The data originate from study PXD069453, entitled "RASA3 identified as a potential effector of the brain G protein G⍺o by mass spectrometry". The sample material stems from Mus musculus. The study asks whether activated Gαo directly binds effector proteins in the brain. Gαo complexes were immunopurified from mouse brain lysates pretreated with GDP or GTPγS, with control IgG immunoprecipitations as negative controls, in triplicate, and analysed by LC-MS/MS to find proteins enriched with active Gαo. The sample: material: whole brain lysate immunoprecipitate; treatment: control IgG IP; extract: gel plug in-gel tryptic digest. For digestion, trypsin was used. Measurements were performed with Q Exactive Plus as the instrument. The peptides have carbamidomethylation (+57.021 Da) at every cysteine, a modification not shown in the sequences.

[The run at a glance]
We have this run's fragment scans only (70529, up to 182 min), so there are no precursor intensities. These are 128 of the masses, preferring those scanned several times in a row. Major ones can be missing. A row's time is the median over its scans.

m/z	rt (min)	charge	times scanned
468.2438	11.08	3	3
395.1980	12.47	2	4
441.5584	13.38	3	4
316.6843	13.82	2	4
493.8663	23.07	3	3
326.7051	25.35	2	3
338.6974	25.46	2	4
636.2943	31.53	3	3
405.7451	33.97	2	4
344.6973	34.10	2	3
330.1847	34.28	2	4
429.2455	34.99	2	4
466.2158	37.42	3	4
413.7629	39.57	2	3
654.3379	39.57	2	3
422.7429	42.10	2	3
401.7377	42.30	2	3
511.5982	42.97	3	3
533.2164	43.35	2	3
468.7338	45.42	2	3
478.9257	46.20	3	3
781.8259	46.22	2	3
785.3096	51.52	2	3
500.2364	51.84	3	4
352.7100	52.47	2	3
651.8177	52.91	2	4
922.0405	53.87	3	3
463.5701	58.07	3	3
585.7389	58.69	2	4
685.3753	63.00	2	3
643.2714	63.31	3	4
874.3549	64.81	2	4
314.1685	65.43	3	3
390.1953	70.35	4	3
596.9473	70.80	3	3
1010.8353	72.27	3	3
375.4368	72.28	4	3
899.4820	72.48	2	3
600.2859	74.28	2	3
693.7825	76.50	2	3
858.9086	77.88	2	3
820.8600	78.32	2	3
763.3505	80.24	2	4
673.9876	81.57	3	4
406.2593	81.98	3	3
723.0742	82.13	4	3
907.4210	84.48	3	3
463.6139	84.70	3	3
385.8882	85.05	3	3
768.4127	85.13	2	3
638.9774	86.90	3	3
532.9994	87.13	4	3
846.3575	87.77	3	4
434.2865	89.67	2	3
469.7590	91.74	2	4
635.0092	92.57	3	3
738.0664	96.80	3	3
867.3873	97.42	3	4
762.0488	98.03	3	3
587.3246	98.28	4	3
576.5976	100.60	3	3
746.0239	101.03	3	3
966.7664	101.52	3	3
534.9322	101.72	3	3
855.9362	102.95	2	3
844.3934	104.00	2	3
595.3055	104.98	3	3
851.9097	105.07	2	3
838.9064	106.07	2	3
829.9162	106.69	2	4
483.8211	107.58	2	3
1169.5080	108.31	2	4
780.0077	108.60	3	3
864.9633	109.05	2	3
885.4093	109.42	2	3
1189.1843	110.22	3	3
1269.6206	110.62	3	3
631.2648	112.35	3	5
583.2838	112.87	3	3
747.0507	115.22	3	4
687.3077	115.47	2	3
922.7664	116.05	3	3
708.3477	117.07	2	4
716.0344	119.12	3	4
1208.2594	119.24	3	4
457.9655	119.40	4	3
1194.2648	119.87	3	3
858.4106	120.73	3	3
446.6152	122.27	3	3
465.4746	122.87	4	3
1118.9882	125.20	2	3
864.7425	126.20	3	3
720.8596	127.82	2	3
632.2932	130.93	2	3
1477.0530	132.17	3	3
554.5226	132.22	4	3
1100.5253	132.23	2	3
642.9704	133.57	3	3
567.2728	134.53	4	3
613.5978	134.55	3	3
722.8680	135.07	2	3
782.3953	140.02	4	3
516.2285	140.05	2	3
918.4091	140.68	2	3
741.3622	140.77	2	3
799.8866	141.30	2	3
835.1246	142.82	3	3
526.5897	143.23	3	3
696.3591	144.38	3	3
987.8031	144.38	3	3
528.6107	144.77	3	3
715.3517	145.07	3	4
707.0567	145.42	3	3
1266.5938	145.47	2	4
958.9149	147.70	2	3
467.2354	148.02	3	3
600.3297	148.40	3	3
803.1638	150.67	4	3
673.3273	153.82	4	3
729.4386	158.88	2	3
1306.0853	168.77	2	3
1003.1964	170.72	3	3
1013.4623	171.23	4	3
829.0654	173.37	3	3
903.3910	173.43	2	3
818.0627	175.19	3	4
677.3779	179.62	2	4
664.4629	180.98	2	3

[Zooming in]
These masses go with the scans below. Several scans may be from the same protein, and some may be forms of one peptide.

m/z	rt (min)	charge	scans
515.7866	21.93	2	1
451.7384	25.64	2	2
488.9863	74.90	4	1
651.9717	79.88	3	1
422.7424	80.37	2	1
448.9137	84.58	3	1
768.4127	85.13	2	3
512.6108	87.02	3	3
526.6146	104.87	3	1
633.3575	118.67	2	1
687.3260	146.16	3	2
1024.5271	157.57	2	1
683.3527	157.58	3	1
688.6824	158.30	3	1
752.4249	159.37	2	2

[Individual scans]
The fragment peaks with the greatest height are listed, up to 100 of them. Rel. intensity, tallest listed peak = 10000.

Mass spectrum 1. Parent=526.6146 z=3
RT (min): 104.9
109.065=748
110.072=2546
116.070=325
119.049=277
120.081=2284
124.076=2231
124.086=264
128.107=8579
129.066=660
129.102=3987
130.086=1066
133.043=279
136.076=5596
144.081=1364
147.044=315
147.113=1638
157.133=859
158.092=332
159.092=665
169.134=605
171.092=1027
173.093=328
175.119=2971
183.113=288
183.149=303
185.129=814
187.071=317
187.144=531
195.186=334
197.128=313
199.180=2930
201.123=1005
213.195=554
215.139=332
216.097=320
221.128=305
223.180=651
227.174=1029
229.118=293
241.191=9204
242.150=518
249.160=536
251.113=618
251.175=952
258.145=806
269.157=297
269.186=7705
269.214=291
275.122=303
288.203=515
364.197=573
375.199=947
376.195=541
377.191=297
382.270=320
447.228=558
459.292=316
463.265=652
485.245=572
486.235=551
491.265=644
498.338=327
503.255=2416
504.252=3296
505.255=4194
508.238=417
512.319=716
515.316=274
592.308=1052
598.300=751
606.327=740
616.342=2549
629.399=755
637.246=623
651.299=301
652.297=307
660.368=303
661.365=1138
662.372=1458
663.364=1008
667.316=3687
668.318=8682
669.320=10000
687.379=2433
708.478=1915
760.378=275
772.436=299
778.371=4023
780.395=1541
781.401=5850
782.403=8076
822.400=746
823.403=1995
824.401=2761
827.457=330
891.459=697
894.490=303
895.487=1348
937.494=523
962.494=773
Fragment annotation: 110.072 -> imm(H), 158.092 -> y1-NH3, 175.119 -> y1, 251.113 -> b2, 364.197 -> b3, 375.199 -> y3, 463.265 -> b4, 485.245 -> y4-H2O, 486.235 -> y4-NH3, 503.255 -> y4, 592.308 -> b5, 616.342 -> y5, 687.379 -> y6, 778.371 -> b7, 891.459 -> b8, 962.494 -> b9
Candidate: [Acetyl]-HALVEADIAIQAER
Estimated confidence: 90%
Source protein: Spectrin beta chain, non-erythrocytic 1 (Sptbn1, Q62261)

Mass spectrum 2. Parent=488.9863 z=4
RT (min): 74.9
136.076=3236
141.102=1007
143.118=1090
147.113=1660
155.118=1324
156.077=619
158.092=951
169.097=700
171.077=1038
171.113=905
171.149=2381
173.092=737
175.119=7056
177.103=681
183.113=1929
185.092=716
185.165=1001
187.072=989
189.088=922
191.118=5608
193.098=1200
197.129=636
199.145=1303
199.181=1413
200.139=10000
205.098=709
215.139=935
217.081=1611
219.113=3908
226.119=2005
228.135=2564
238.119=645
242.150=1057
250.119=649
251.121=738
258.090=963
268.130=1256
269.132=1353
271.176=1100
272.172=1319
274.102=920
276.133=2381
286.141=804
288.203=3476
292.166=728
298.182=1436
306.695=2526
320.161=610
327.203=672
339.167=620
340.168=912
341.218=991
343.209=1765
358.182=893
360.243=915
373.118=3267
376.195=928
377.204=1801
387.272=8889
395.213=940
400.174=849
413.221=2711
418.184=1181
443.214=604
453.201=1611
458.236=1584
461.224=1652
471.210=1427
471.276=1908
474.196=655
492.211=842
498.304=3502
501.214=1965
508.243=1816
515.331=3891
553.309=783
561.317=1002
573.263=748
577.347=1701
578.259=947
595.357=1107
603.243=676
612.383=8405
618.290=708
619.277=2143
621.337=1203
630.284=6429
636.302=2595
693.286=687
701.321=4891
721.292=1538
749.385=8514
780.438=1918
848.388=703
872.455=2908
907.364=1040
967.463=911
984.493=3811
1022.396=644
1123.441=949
Fragment annotation: 136.076 -> imm(Y), 158.092 -> y1-NH3, 175.119 -> y1, 191.118 -> a2, 219.113 -> b2, 271.176 -> y2-NH3, 274.102 -> internal-TDG, 288.203 -> y2, 292.166 -> a3, 298.182 -> y5-NH3^2, 306.695 -> y5^2, 320.161 -> b3, 341.218 -> internal-QVI, 373.118 -> internal-PCD, 387.272 -> y3, 474.196 -> b5-H2O, 492.211 -> b5, 498.304 -> y4-NH3, 501.214 -> internal-KPCD, 515.331 -> y4, 595.357 -> y5-NH3, 603.243 -> b6-H2O, 612.383 -> y5, 967.463 -> y8-NH3, 984.493 -> y8
Candidate: FATDGEGYKPCDPQVIR
Estimated confidence: 99%
Source protein: Spectrin beta chain, non-erythrocytic 1 (Sptbn1, Q62261)

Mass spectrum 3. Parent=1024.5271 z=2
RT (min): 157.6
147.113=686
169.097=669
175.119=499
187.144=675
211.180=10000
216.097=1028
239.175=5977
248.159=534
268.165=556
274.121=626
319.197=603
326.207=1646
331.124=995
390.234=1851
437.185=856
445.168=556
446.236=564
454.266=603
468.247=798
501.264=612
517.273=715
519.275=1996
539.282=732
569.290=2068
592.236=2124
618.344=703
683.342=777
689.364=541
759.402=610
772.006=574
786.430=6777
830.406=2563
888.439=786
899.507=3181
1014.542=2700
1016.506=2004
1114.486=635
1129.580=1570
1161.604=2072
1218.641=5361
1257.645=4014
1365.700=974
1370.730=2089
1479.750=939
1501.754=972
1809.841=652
Fragment annotation: 147.113 -> y1, 169.097 -> internal-PA, 211.180 -> a2, 216.097 -> internal-SQ, 239.175 -> b2, 248.159 -> y2, 268.165 -> internal-PAV, 319.197 -> y3, 326.207 -> b3, 331.124 -> internal-SQD, 390.234 -> y4, 445.168 -> internal-SQDN, 454.266 -> b4, 468.247 -> internal-PAVEA, 501.264 -> y5-H2O, 519.275 -> y5, 539.282 -> internal-PAVEAA, 569.290 -> b5, 618.344 -> y6, 683.342 -> b6, 786.430 -> y8, 830.406 -> b7, 899.507 -> y9, 1014.542 -> y10, 1161.604 -> y11, 1218.641 -> y12, 1365.700 -> y13, 1479.750 -> y14, 1809.841 -> y17
Candidate: [Delta:H(2)C(2)]-LVSQDNFGFDLPAVEAATK
Estimated confidence: 85%
Source protein: Spectrin beta chain, non-erythrocytic 1 (Sptbn1, Q62261)

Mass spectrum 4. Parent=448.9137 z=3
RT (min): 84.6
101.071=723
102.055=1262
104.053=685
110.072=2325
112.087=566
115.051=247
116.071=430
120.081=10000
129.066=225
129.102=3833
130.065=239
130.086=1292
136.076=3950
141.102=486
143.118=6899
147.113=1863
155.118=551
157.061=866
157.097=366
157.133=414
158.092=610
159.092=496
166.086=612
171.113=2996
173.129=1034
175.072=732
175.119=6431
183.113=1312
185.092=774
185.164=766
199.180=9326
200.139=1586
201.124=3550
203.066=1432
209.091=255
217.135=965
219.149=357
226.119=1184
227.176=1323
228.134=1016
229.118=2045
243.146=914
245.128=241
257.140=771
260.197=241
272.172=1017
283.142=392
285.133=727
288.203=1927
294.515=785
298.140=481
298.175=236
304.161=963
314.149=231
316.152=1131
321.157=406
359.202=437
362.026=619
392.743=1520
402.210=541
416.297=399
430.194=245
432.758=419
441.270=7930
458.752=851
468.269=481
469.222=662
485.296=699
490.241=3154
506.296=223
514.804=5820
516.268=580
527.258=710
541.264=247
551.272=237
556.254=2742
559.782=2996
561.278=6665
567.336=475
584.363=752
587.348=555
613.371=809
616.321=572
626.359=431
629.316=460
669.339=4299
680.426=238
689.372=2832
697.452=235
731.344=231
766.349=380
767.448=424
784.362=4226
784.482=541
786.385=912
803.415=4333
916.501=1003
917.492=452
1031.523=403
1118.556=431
Fragment annotation: 102.055 -> imm(E), 112.087 -> imm(R-NH3), 158.092 -> y1-NH3, 159.092 -> imm(W), 175.119 -> y1, 199.180 -> a2, 227.176 -> b2, 298.140 -> internal-ISD-H2O, 304.161 -> y2, 316.152 -> internal-ISD, 402.210 -> y6^2, 430.194 -> internal-SDIN, 458.752 -> y7^2, 490.241 -> y3, 516.268 -> y8^2, 551.272 -> y9-NH3^2, 559.782 -> y9^2, 561.278 -> y4, 616.321 -> y10^2, 689.372 -> y5, 786.385 -> y6-NH3, 803.415 -> y6, 916.501 -> y7, 1031.523 -> y8, 1118.556 -> y9
Candidate: LISDINKAWER
Estimated confidence: 99%
Source protein: Spectrin beta chain, non-erythrocytic 1 (Sptbn1, Q62261)

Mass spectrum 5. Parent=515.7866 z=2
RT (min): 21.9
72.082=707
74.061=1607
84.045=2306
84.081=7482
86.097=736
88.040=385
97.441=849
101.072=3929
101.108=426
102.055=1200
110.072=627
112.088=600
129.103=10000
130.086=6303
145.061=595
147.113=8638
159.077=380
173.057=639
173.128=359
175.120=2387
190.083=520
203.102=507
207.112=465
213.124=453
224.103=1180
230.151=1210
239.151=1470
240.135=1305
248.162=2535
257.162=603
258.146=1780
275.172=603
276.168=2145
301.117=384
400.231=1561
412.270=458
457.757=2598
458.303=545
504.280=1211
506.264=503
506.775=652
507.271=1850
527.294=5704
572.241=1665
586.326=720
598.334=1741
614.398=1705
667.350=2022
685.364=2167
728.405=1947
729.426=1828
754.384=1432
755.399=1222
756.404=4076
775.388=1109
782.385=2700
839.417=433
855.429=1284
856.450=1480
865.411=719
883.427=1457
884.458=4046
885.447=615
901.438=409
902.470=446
Fragment annotation: 72.082 -> imm(V), 84.045 -> imm(Q-NH3), 84.081 -> imm(K-NH3), 101.072 -> imm(Q), 101.108 -> imm(K), 112.088 -> imm(R-NH3), 129.103 -> y1-H2O, 130.086 -> y1-NH3, 147.113 -> y1, 239.151 -> b2-NH3, 257.162 -> y2-H2O, 258.146 -> y2-NH3, 275.172 -> y2, 412.270 -> b4, 504.280 -> y5, 506.775 -> prec-H2O^2, 507.271 -> prec-NH3^2, 527.294 -> b5, 598.334 -> b6, 667.350 -> b7-H2O, 685.364 -> b7, 728.405 -> a8, 756.404 -> b8, 775.388 -> y8, 884.458 -> b9
Candidate: VRGVN[Deamidated]ASAQK
Estimated confidence: 99%
Source protein: Spectrin beta chain, non-erythrocytic 1 (Sptbn1, Q62261)

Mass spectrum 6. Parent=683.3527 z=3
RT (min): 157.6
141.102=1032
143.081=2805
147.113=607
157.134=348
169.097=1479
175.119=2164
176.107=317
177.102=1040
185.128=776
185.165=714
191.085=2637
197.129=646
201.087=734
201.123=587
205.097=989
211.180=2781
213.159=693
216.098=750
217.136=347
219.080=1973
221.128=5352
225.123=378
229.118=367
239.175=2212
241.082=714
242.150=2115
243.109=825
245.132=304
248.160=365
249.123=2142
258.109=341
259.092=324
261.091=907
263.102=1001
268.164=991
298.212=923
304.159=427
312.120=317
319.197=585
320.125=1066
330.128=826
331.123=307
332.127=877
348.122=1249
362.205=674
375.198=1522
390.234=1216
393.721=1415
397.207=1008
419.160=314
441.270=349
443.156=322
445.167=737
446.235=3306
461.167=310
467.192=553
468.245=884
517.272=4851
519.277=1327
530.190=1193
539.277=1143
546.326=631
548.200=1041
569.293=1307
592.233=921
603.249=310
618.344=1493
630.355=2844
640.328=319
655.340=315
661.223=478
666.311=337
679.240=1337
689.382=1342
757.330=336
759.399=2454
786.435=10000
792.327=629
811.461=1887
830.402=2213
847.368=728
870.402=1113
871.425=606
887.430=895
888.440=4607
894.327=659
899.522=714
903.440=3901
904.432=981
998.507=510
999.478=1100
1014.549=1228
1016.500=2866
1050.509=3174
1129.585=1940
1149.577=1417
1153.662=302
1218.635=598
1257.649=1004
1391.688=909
The same neutral mass as scan 3, at another charge and at about the same time. Recurring here: scan 3's y3, y4, y5, y6, y8, y9, y10 and y12.
Fragment annotation: 147.113 -> y1, 211.180 -> a2, 239.175 -> b2, 248.160 -> y2, 268.164 -> internal-PAV, 298.212 -> a3, 319.197 -> y3, 320.125 -> internal-GFD, 331.123 -> internal-SQD, 390.234 -> y4, 393.721 -> y8^2, 397.207 -> internal-DLPA, 445.167 -> internal-SQDN, 467.192 -> internal-FGFD, 468.245 -> internal-PAVEA, 519.277 -> y5, 569.293 -> b5, 618.344 -> y6, 666.311 -> b6-NH3, 689.382 -> y7, 786.435 -> y8, 830.402 -> b7, 870.402 -> b8-NH3, 887.430 -> b8, 899.522 -> y9, 1014.549 -> y10, 1218.635 -> y12
Candidate: [Delta:H(2)C(2)]-LVSQDNFGFDLPAVEAATK
Estimated confidence: 85%
Source protein: Spectrin beta chain, non-erythrocytic 1 (Sptbn1, Q62261)

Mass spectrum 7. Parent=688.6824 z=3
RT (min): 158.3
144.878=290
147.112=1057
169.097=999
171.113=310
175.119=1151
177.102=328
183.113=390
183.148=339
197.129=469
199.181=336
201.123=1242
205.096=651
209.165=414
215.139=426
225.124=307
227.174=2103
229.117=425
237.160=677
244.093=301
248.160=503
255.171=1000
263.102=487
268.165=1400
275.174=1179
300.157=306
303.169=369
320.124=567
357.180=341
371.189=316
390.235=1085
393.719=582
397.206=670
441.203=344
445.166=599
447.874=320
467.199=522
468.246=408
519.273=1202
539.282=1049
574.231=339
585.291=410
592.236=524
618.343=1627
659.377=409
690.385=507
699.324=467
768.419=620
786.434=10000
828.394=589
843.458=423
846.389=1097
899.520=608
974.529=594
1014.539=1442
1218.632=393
Relative to scan 3, the neutral mass is about 15.99 Da heavier. Shared peaks include that scan's y2, y4, y5, y6, y8, y9, y10 and y12. Shifted by that mass: scan 3's b6 to 699.324, b7 to 846.389.
Fragment annotation: 147.112 -> y1, 169.097 -> internal-PA, 171.113 -> internal-AV, 177.102 -> internal-FG-CO, 201.123 -> internal-DL-CO, 205.096 -> internal-FG, 227.174 -> a2, 229.117 -> internal-DL, 237.160 -> b2-H2O, 244.093 -> internal-QD, 248.160 -> y2, 255.171 -> b2, 263.102 -> internal-FD, 268.165 -> internal-PAV, 300.157 -> internal-AVE, 320.124 -> internal-GFD, 371.189 -> internal-AVEA, 390.235 -> y4, 393.719 -> y8^2, 397.206 -> internal-DLPA, 445.166 -> internal-SQDN, 468.246 -> internal-PAVEA, 519.273 -> y5, 539.282 -> internal-PAVEAA, 585.291 -> b5, 618.343 -> y6, 699.324 -> b6, 768.419 -> y8-H2O, 786.434 -> y8, 828.394 -> b7-H2O, 846.389 -> b7, 899.520 -> y9, 1014.539 -> y10, 1218.632 -> y12
Candidate: [Acetyl]-LVSQDNFGFDLPAVEAATK
Estimated confidence: 85%
Source protein: Spectrin beta chain, non-erythrocytic 1 (Sptbn1, Q62261)

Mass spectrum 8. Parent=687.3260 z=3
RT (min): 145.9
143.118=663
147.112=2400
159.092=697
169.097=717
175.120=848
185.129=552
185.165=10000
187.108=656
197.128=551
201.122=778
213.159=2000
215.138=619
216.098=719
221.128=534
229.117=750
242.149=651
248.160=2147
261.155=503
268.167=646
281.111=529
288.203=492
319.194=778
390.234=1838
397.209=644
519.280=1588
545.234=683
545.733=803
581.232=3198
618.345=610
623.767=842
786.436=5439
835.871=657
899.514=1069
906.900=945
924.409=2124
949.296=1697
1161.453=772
Against scan 7, this peptide measures about 4.07 Da lighter. The peaks in common include scan 7's y1, y2, y4, y5, y6, y8 and y9. Shifted by that mass: that scan's b5 to 581.232.
Fragment annotation: 147.112 -> y1, 169.097 -> internal-PA, 185.165 -> a2, 187.108 -> y4-NH3^2, 201.122 -> internal-DL-CO, 213.159 -> b2, 216.098 -> internal-SQ, 229.117 -> internal-DL, 248.160 -> y2, 268.167 -> internal-PAV, 319.194 -> y3, 390.234 -> y4, 397.209 -> internal-DLPA, 519.280 -> y5, 581.232 -> b5, 618.345 -> y6, 786.436 -> y8, 899.514 -> y9, 924.409 -> y17^2, 1161.453 -> b10
Candidate: LVSQDNFGFDLPAVEAATK with a calcium ion in place of two protons (+37.947 Da); the site is not settled
Estimated confidence: 90%
Source protein: Spectrin beta chain, non-erythrocytic 1 (Sptbn1, Q62261)

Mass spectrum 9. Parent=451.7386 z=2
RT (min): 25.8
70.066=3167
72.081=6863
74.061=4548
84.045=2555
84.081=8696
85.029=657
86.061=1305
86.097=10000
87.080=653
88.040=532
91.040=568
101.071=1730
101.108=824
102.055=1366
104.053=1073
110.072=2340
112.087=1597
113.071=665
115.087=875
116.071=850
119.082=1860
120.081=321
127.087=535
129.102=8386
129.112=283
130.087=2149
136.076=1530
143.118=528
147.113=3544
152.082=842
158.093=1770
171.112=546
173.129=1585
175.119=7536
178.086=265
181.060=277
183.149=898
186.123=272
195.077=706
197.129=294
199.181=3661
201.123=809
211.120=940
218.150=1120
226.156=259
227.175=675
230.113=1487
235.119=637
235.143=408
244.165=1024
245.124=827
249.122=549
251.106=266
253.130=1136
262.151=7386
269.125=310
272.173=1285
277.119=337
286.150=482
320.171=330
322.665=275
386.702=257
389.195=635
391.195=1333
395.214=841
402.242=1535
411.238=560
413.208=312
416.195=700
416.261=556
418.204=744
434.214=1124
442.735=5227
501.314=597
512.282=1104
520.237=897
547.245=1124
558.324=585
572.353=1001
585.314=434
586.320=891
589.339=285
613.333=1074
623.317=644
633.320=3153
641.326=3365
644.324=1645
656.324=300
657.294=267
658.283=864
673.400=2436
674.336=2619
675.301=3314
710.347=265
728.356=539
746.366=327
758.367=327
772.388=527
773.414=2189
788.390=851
Fragment annotation: 84.045 -> imm(E-H2O), 86.061 -> a1, 86.097 -> imm(L/I), 102.055 -> imm(E), 112.087 -> imm(R-NH3), 129.112 -> imm(R), 158.093 -> y1-NH3, 175.119 -> y1, 245.124 -> y2-NH3, 253.130 -> b2-NH3, 262.151 -> y2, 386.702 -> y6-NH3^2, 391.195 -> y3, 395.214 -> y6^2, 442.735 -> prec-H2O^2, 512.282 -> b4, 520.237 -> y4, 613.333 -> a5, 623.317 -> b5-H2O, 633.320 -> y5, 641.326 -> b5, 710.347 -> b6-H2O, 728.356 -> b6, 772.388 -> y6-NH3
Candidate: [Acetyl]-ARLEESR
Estimated confidence: 85%
Source protein: Spectrin beta chain, non-erythrocytic 1 (Sptbn1, Q62261)

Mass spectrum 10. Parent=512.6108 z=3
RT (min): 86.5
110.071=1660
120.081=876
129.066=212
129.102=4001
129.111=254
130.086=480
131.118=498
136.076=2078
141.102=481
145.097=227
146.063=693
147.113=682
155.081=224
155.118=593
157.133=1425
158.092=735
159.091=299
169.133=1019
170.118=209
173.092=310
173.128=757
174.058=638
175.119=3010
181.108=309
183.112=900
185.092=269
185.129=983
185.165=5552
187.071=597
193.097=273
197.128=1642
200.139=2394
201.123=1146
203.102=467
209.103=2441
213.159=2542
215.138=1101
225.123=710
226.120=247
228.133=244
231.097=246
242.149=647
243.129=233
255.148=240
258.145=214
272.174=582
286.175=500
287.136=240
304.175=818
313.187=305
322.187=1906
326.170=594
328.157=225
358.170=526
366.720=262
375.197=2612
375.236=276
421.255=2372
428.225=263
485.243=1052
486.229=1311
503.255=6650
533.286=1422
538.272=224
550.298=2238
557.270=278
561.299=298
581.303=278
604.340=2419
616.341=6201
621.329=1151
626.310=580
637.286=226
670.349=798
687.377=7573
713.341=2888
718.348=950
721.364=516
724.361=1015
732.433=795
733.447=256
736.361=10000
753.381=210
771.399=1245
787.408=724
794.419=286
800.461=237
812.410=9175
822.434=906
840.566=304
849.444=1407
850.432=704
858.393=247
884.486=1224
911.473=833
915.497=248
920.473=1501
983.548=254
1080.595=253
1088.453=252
Compared with scan 1, the neutral mass is about 42.01 Da lighter. Shared peaks include that scan's y1, y3, y4, y5 and y6. Shifted by that mass: that scan's b2 to 209.103, b3 to 322.187, b4 to 421.255, b5 to 550.298, b7 to 736.361.
Fragment annotation: 110.071 -> imm(H), 157.133 -> internal-AL-CO, 158.092 -> y1-NH3, 175.119 -> y1, 181.108 -> a2, 185.129 -> internal-AL, 185.165 -> internal-LV-CO, 187.071 -> internal-AD, 209.103 -> b2, 213.159 -> internal-LV, 242.149 -> internal-IQ, 243.129 -> y4-H2O^2, 287.136 -> y2-NH3, 304.175 -> b3-H2O, 313.187 -> internal-AIQ, 322.187 -> b3, 358.170 -> y3-NH3, 375.197 -> y3, 421.255 -> b4, 485.243 -> y4-H2O, 486.229 -> y4-NH3, 503.255 -> y4, 550.298 -> b5, 616.341 -> y5, 621.329 -> b6, 670.349 -> y6-NH3, 687.377 -> y6, 718.348 -> b7-H2O, 736.361 -> b7, 800.461 -> y7, 849.444 -> b8, 915.497 -> y8, 920.473 -> b9
Candidate: HALVEADIAIQAER
Estimated confidence: 99%
Source protein: Spectrin beta chain, non-erythrocytic 1 (Sptbn1, Q62261)

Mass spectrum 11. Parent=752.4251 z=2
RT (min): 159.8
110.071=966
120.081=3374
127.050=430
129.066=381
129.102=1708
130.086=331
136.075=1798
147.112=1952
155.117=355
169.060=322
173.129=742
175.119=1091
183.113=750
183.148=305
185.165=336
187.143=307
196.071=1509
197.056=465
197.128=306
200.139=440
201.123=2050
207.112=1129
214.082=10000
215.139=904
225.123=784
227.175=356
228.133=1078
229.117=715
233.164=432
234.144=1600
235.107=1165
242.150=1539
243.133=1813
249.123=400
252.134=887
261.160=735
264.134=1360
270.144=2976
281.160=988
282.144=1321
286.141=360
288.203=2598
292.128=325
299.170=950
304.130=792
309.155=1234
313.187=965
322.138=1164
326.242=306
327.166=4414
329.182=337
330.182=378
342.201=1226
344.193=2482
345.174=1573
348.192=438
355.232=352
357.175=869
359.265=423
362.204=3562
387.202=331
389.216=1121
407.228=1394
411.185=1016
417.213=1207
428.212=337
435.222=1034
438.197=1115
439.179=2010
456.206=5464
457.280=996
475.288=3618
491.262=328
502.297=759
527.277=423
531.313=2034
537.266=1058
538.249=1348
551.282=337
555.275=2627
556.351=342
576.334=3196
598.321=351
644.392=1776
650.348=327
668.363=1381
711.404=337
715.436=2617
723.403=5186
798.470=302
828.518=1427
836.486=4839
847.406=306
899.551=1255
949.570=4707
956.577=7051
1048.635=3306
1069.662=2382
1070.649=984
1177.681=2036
Fragment annotation: 120.081 -> imm(F), 129.102 -> y1-H2O, 130.086 -> y1-NH3, 147.112 -> y1, 187.143 -> internal-TI-CO, 196.071 -> b2-H2O, 197.056 -> b2-NH3, 197.128 -> internal-TI-H2O, 200.139 -> internal-NL-CO, 201.123 -> internal-EV-CO, 214.082 -> b2, 215.139 -> internal-TI, 225.123 -> internal-LE-H2O, 227.175 -> internal-LL, 228.133 -> internal-NL, 229.117 -> internal-EV, 233.164 -> internal-LF-CO, 234.144 -> y2, 242.150 -> internal-IQ, 243.133 -> internal-LE, 249.123 -> internal-FT, 261.160 -> internal-LF, 299.170 -> a3, 309.155 -> b3-H2O, 326.242 -> internal-VLL, 327.166 -> b3, 329.182 -> internal-IQS, 342.201 -> internal-LEV, 344.193 -> y3-H2O, 345.174 -> y3-NH3, 357.175 -> internal-NLE, 362.204 -> y3, 428.212 -> a4, 438.197 -> b4-H2O, 439.179 -> b4-NH3, 456.206 -> b4, 457.280 -> y4-H2O, 475.288 -> y4, 537.266 -> b5-H2O, 538.249 -> b5-NH3, 555.275 -> b5, 576.334 -> y5, 650.348 -> b6-H2O, 668.363 -> b6, 723.403 -> y6, 836.486 -> y7, 949.570 -> y8, 1048.635 -> y9, 1177.681 -> y10
Candidate: [Acetyl]-GNLEVLLFTIQSK
Estimated confidence: 45%
Source protein: Spectrin beta chain, non-erythrocytic 1 (Sptbn1, Q62261), if the peptide is right

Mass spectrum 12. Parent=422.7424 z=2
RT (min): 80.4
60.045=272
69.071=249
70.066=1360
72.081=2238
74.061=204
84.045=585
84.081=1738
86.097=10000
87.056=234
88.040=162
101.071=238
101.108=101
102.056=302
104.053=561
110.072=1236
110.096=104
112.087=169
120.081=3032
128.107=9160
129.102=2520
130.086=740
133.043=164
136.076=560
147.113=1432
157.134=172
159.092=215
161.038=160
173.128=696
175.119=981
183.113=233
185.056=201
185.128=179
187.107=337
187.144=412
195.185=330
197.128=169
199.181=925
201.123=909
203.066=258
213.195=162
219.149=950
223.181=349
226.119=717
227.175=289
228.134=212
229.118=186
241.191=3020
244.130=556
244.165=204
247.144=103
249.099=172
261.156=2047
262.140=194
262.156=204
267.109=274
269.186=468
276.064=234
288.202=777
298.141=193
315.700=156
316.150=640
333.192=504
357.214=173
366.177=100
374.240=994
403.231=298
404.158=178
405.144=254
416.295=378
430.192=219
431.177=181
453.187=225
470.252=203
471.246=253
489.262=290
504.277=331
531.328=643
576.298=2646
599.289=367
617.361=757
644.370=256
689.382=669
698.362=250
Fragment annotation: 60.045 -> imm(S), 84.081 -> imm(K-NH3), 86.097 -> imm(L/I), 87.056 -> imm(N), 88.040 -> imm(D), 101.108 -> imm(K), 128.107 -> a1, 129.102 -> y1-H2O, 130.086 -> y1-NH3, 147.113 -> y1, 173.128 -> internal-IS-CO, 183.113 -> internal-IS-H2O, 185.056 -> internal-SD-H2O, 201.123 -> internal-IS, 203.066 -> internal-SD, 228.134 -> internal-IN, 229.118 -> internal-DI, 241.191 -> a2, 244.130 -> y2-NH3, 261.156 -> y2, 269.186 -> b2, 298.141 -> internal-ISD-H2O, 316.150 -> internal-ISD, 357.214 -> y3-NH3, 374.240 -> y3, 430.192 -> internal-SDIN, 471.246 -> b4, 489.262 -> y4, 576.298 -> y5, 689.382 -> y6
Candidate: [Acetyl]-LISDINK
Estimated confidence: 90%
Source protein: Spectrin beta chain, non-erythrocytic 1 (Sptbn1, Q62261) (or a close relative)

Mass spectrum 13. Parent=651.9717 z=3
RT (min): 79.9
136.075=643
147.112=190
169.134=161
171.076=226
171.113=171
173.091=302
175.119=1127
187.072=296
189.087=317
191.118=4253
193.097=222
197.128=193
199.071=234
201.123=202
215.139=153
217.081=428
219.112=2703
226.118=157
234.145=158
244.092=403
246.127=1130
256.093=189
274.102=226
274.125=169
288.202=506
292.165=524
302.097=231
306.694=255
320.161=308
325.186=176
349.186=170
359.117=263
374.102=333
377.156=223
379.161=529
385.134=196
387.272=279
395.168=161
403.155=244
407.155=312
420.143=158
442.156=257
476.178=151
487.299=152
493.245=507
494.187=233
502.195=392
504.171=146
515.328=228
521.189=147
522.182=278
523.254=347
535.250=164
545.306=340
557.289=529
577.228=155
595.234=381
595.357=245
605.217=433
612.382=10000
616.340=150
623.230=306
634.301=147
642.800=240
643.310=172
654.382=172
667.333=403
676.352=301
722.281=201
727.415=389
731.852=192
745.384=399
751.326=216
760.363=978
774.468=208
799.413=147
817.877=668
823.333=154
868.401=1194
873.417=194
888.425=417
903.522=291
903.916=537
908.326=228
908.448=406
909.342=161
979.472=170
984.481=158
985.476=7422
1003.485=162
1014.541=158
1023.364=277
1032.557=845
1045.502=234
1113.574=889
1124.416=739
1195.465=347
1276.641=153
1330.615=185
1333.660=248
Fragment annotation: no ion series assigned
Candidate: none found

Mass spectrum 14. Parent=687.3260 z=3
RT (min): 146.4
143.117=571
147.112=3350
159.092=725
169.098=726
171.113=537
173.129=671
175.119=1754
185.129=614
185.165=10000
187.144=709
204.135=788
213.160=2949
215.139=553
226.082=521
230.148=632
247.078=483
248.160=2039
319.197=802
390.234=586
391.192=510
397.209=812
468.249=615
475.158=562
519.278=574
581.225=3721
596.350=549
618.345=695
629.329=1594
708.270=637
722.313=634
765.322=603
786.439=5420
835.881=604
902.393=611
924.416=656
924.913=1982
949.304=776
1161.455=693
Same precursor as scan 8. The peaks in common include that scan's y1, y2, y3, y4, y5, y6, y8 and y17^2.
Fragment annotation: 143.117 -> internal-AV-CO, 147.112 -> y1, 169.098 -> internal-PA, 171.113 -> internal-AV, 185.165 -> a2, 213.160 -> b2, 230.148 -> y2-H2O, 248.160 -> y2, 319.197 -> y3, 390.234 -> y4, 397.209 -> internal-DLPA, 468.249 -> internal-PAVEA, 519.278 -> y5, 581.225 -> b5, 618.345 -> y6, 786.439 -> y8, 924.416 -> y17^2, 1161.455 -> b10
Candidate: LVSQDNFGFDLPAVEAATK and a calcium ion in place of two protons (+37.947 Da), position not fixed by the fragments
Estimated confidence: 90%
Source protein: Spectrin beta chain, non-erythrocytic 1 (Sptbn1, Q62261)

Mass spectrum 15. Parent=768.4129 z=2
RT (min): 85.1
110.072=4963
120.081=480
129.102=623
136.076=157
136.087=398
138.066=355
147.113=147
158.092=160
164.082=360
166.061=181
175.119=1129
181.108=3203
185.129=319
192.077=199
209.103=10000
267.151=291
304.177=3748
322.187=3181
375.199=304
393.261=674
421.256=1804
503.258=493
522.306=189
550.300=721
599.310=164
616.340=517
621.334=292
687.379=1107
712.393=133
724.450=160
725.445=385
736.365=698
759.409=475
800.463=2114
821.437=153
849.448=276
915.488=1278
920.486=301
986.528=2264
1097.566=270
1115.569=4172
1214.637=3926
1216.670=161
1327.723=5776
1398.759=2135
The same neutral mass as scan 10, in a different charge state. Shared peaks include that scan's b9, y1, y3, y4, y5, y6, y7 and y8.
Fragment annotation: 110.072 -> imm(H), 158.092 -> y1-NH3, 175.119 -> y1, 181.108 -> a2, 185.129 -> internal-AL, 209.103 -> b2, 304.177 -> b3-H2O, 322.187 -> b3, 375.199 -> y3, 393.261 -> a4, 421.256 -> b4, 503.258 -> y4, 522.306 -> a5, 550.300 -> b5, 599.310 -> y5-NH3, 616.340 -> y5, 621.334 -> b6, 687.379 -> y6, 736.365 -> b7, 759.409 -> prec-H2O^2, 800.463 -> y7, 849.448 -> b8, 915.488 -> y8, 920.486 -> b9, 986.528 -> y9, 1097.566 -> y10-H2O, 1115.569 -> y10, 1214.637 -> y11, 1327.723 -> y12, 1398.759 -> y13
Candidate: HALVEADIAIQAER
Estimated confidence: 99%
Source protein: Spectrin beta chain, non-erythrocytic 1 (Sptbn1, Q62261)

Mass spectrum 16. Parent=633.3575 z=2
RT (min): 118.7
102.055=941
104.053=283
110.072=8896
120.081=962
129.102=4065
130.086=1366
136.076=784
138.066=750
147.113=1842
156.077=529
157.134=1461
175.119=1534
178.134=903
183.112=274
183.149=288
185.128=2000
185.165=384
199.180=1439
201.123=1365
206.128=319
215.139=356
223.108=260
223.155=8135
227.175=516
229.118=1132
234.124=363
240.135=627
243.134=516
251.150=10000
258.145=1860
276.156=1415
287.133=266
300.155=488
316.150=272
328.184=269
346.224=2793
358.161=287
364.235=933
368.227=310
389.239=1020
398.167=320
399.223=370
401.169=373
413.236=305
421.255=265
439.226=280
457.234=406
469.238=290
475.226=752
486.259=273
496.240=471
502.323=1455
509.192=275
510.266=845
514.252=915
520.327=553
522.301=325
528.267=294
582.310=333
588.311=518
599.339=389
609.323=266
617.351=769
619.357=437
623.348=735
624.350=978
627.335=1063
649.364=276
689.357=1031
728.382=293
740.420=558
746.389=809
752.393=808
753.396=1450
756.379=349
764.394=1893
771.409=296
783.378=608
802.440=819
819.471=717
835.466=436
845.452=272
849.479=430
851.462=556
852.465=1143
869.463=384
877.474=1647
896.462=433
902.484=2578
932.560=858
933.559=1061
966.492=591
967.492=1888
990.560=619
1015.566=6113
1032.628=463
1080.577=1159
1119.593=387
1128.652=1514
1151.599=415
Fragment annotation: 102.055 -> imm(E), 110.072 -> imm(H), 129.102 -> y1-H2O, 130.086 -> y1-NH3, 147.113 -> y1, 199.180 -> internal-LL-CO, 201.123 -> internal-VE-CO, 215.139 -> internal-LQ[Deamidated]-CO, 223.155 -> a2, 227.175 -> internal-LL, 229.118 -> internal-VE, 243.134 -> internal-LQ[Deamidated], 251.150 -> b2, 258.145 -> y2-H2O, 276.156 -> y2, 346.224 -> b3-H2O, 358.161 -> internal-EDL, 364.235 -> b3, 389.239 -> y3, 399.223 -> internal-LGVE, 401.169 -> internal-GVED, 421.255 -> b4, 502.323 -> y4, 520.327 -> b5, 599.339 -> y5-H2O, 617.351 -> y5, 624.350 -> prec-H2O^2, 649.364 -> b6, 728.382 -> y6-H2O, 746.389 -> y6, 764.394 -> b7, 845.452 -> y7, 849.479 -> a8, 877.474 -> b8, 902.484 -> y8, 990.560 -> b9, 1015.566 -> y9, 1119.593 -> b10, 1128.652 -> y10
Candidate: HLLGVEDLLQ[Deamidated]K
Estimated confidence: 99%
Source protein: Spectrin beta chain, non-erythrocytic 1 (Sptbn1, Q62261)

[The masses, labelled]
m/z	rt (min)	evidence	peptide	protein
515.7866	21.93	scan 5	VRGVN[Deamidated]ASAQK	Sptbn1
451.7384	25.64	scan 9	[Acetyl]-ARLEESR	Sptbn1
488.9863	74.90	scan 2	FATDGEGYKPCDPQVIR	Sptbn1
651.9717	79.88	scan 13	unknown	-
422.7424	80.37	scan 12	[Acetyl]-LISDINK	Sptbn1 (or a close relative)
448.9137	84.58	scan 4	LISDINKAWER	Sptbn1
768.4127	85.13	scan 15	HALVEADIAIQAER	Sptbn1
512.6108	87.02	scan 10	HALVEADIAIQAER	Sptbn1
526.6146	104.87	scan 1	[Acetyl]-HALVEADIAIQAER	Sptbn1
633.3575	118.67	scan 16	HLLGVEDLLQ[Deamidated]K	Sptbn1
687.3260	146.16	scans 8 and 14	LVSQDNFGFDLPAVEAATK + a calcium ion in place of two protons (+37.947 Da) (site open)	Sptbn1
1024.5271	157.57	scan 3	[Delta:H(2)C(2)]-LVSQDNFGFDLPAVEAATK	Sptbn1
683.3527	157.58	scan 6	[Delta:H(2)C(2)]-LVSQDNFGFDLPAVEAATK	Sptbn1
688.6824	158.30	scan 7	[Acetyl]-LVSQDNFGFDLPAVEAATK	Sptbn1
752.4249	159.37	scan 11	[Acetyl]-GNLEVLLFTIQSK (only a guess)	Sptbn1, if the peptide is right

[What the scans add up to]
- Scans 1, 2, 3, 4, 5, 6, 7, 8, 9, 10, 12, 14, 15 and 16: 8 peptides of Spectrin beta chain, non-erythrocytic 1 (Sptbn1, Q62261). These scans cover residues 388-398, 444-462, 559-610 and 632-638 of its 2363 residues. 1 of the peptides could also come from a close relative. Scan 11 may belong here too.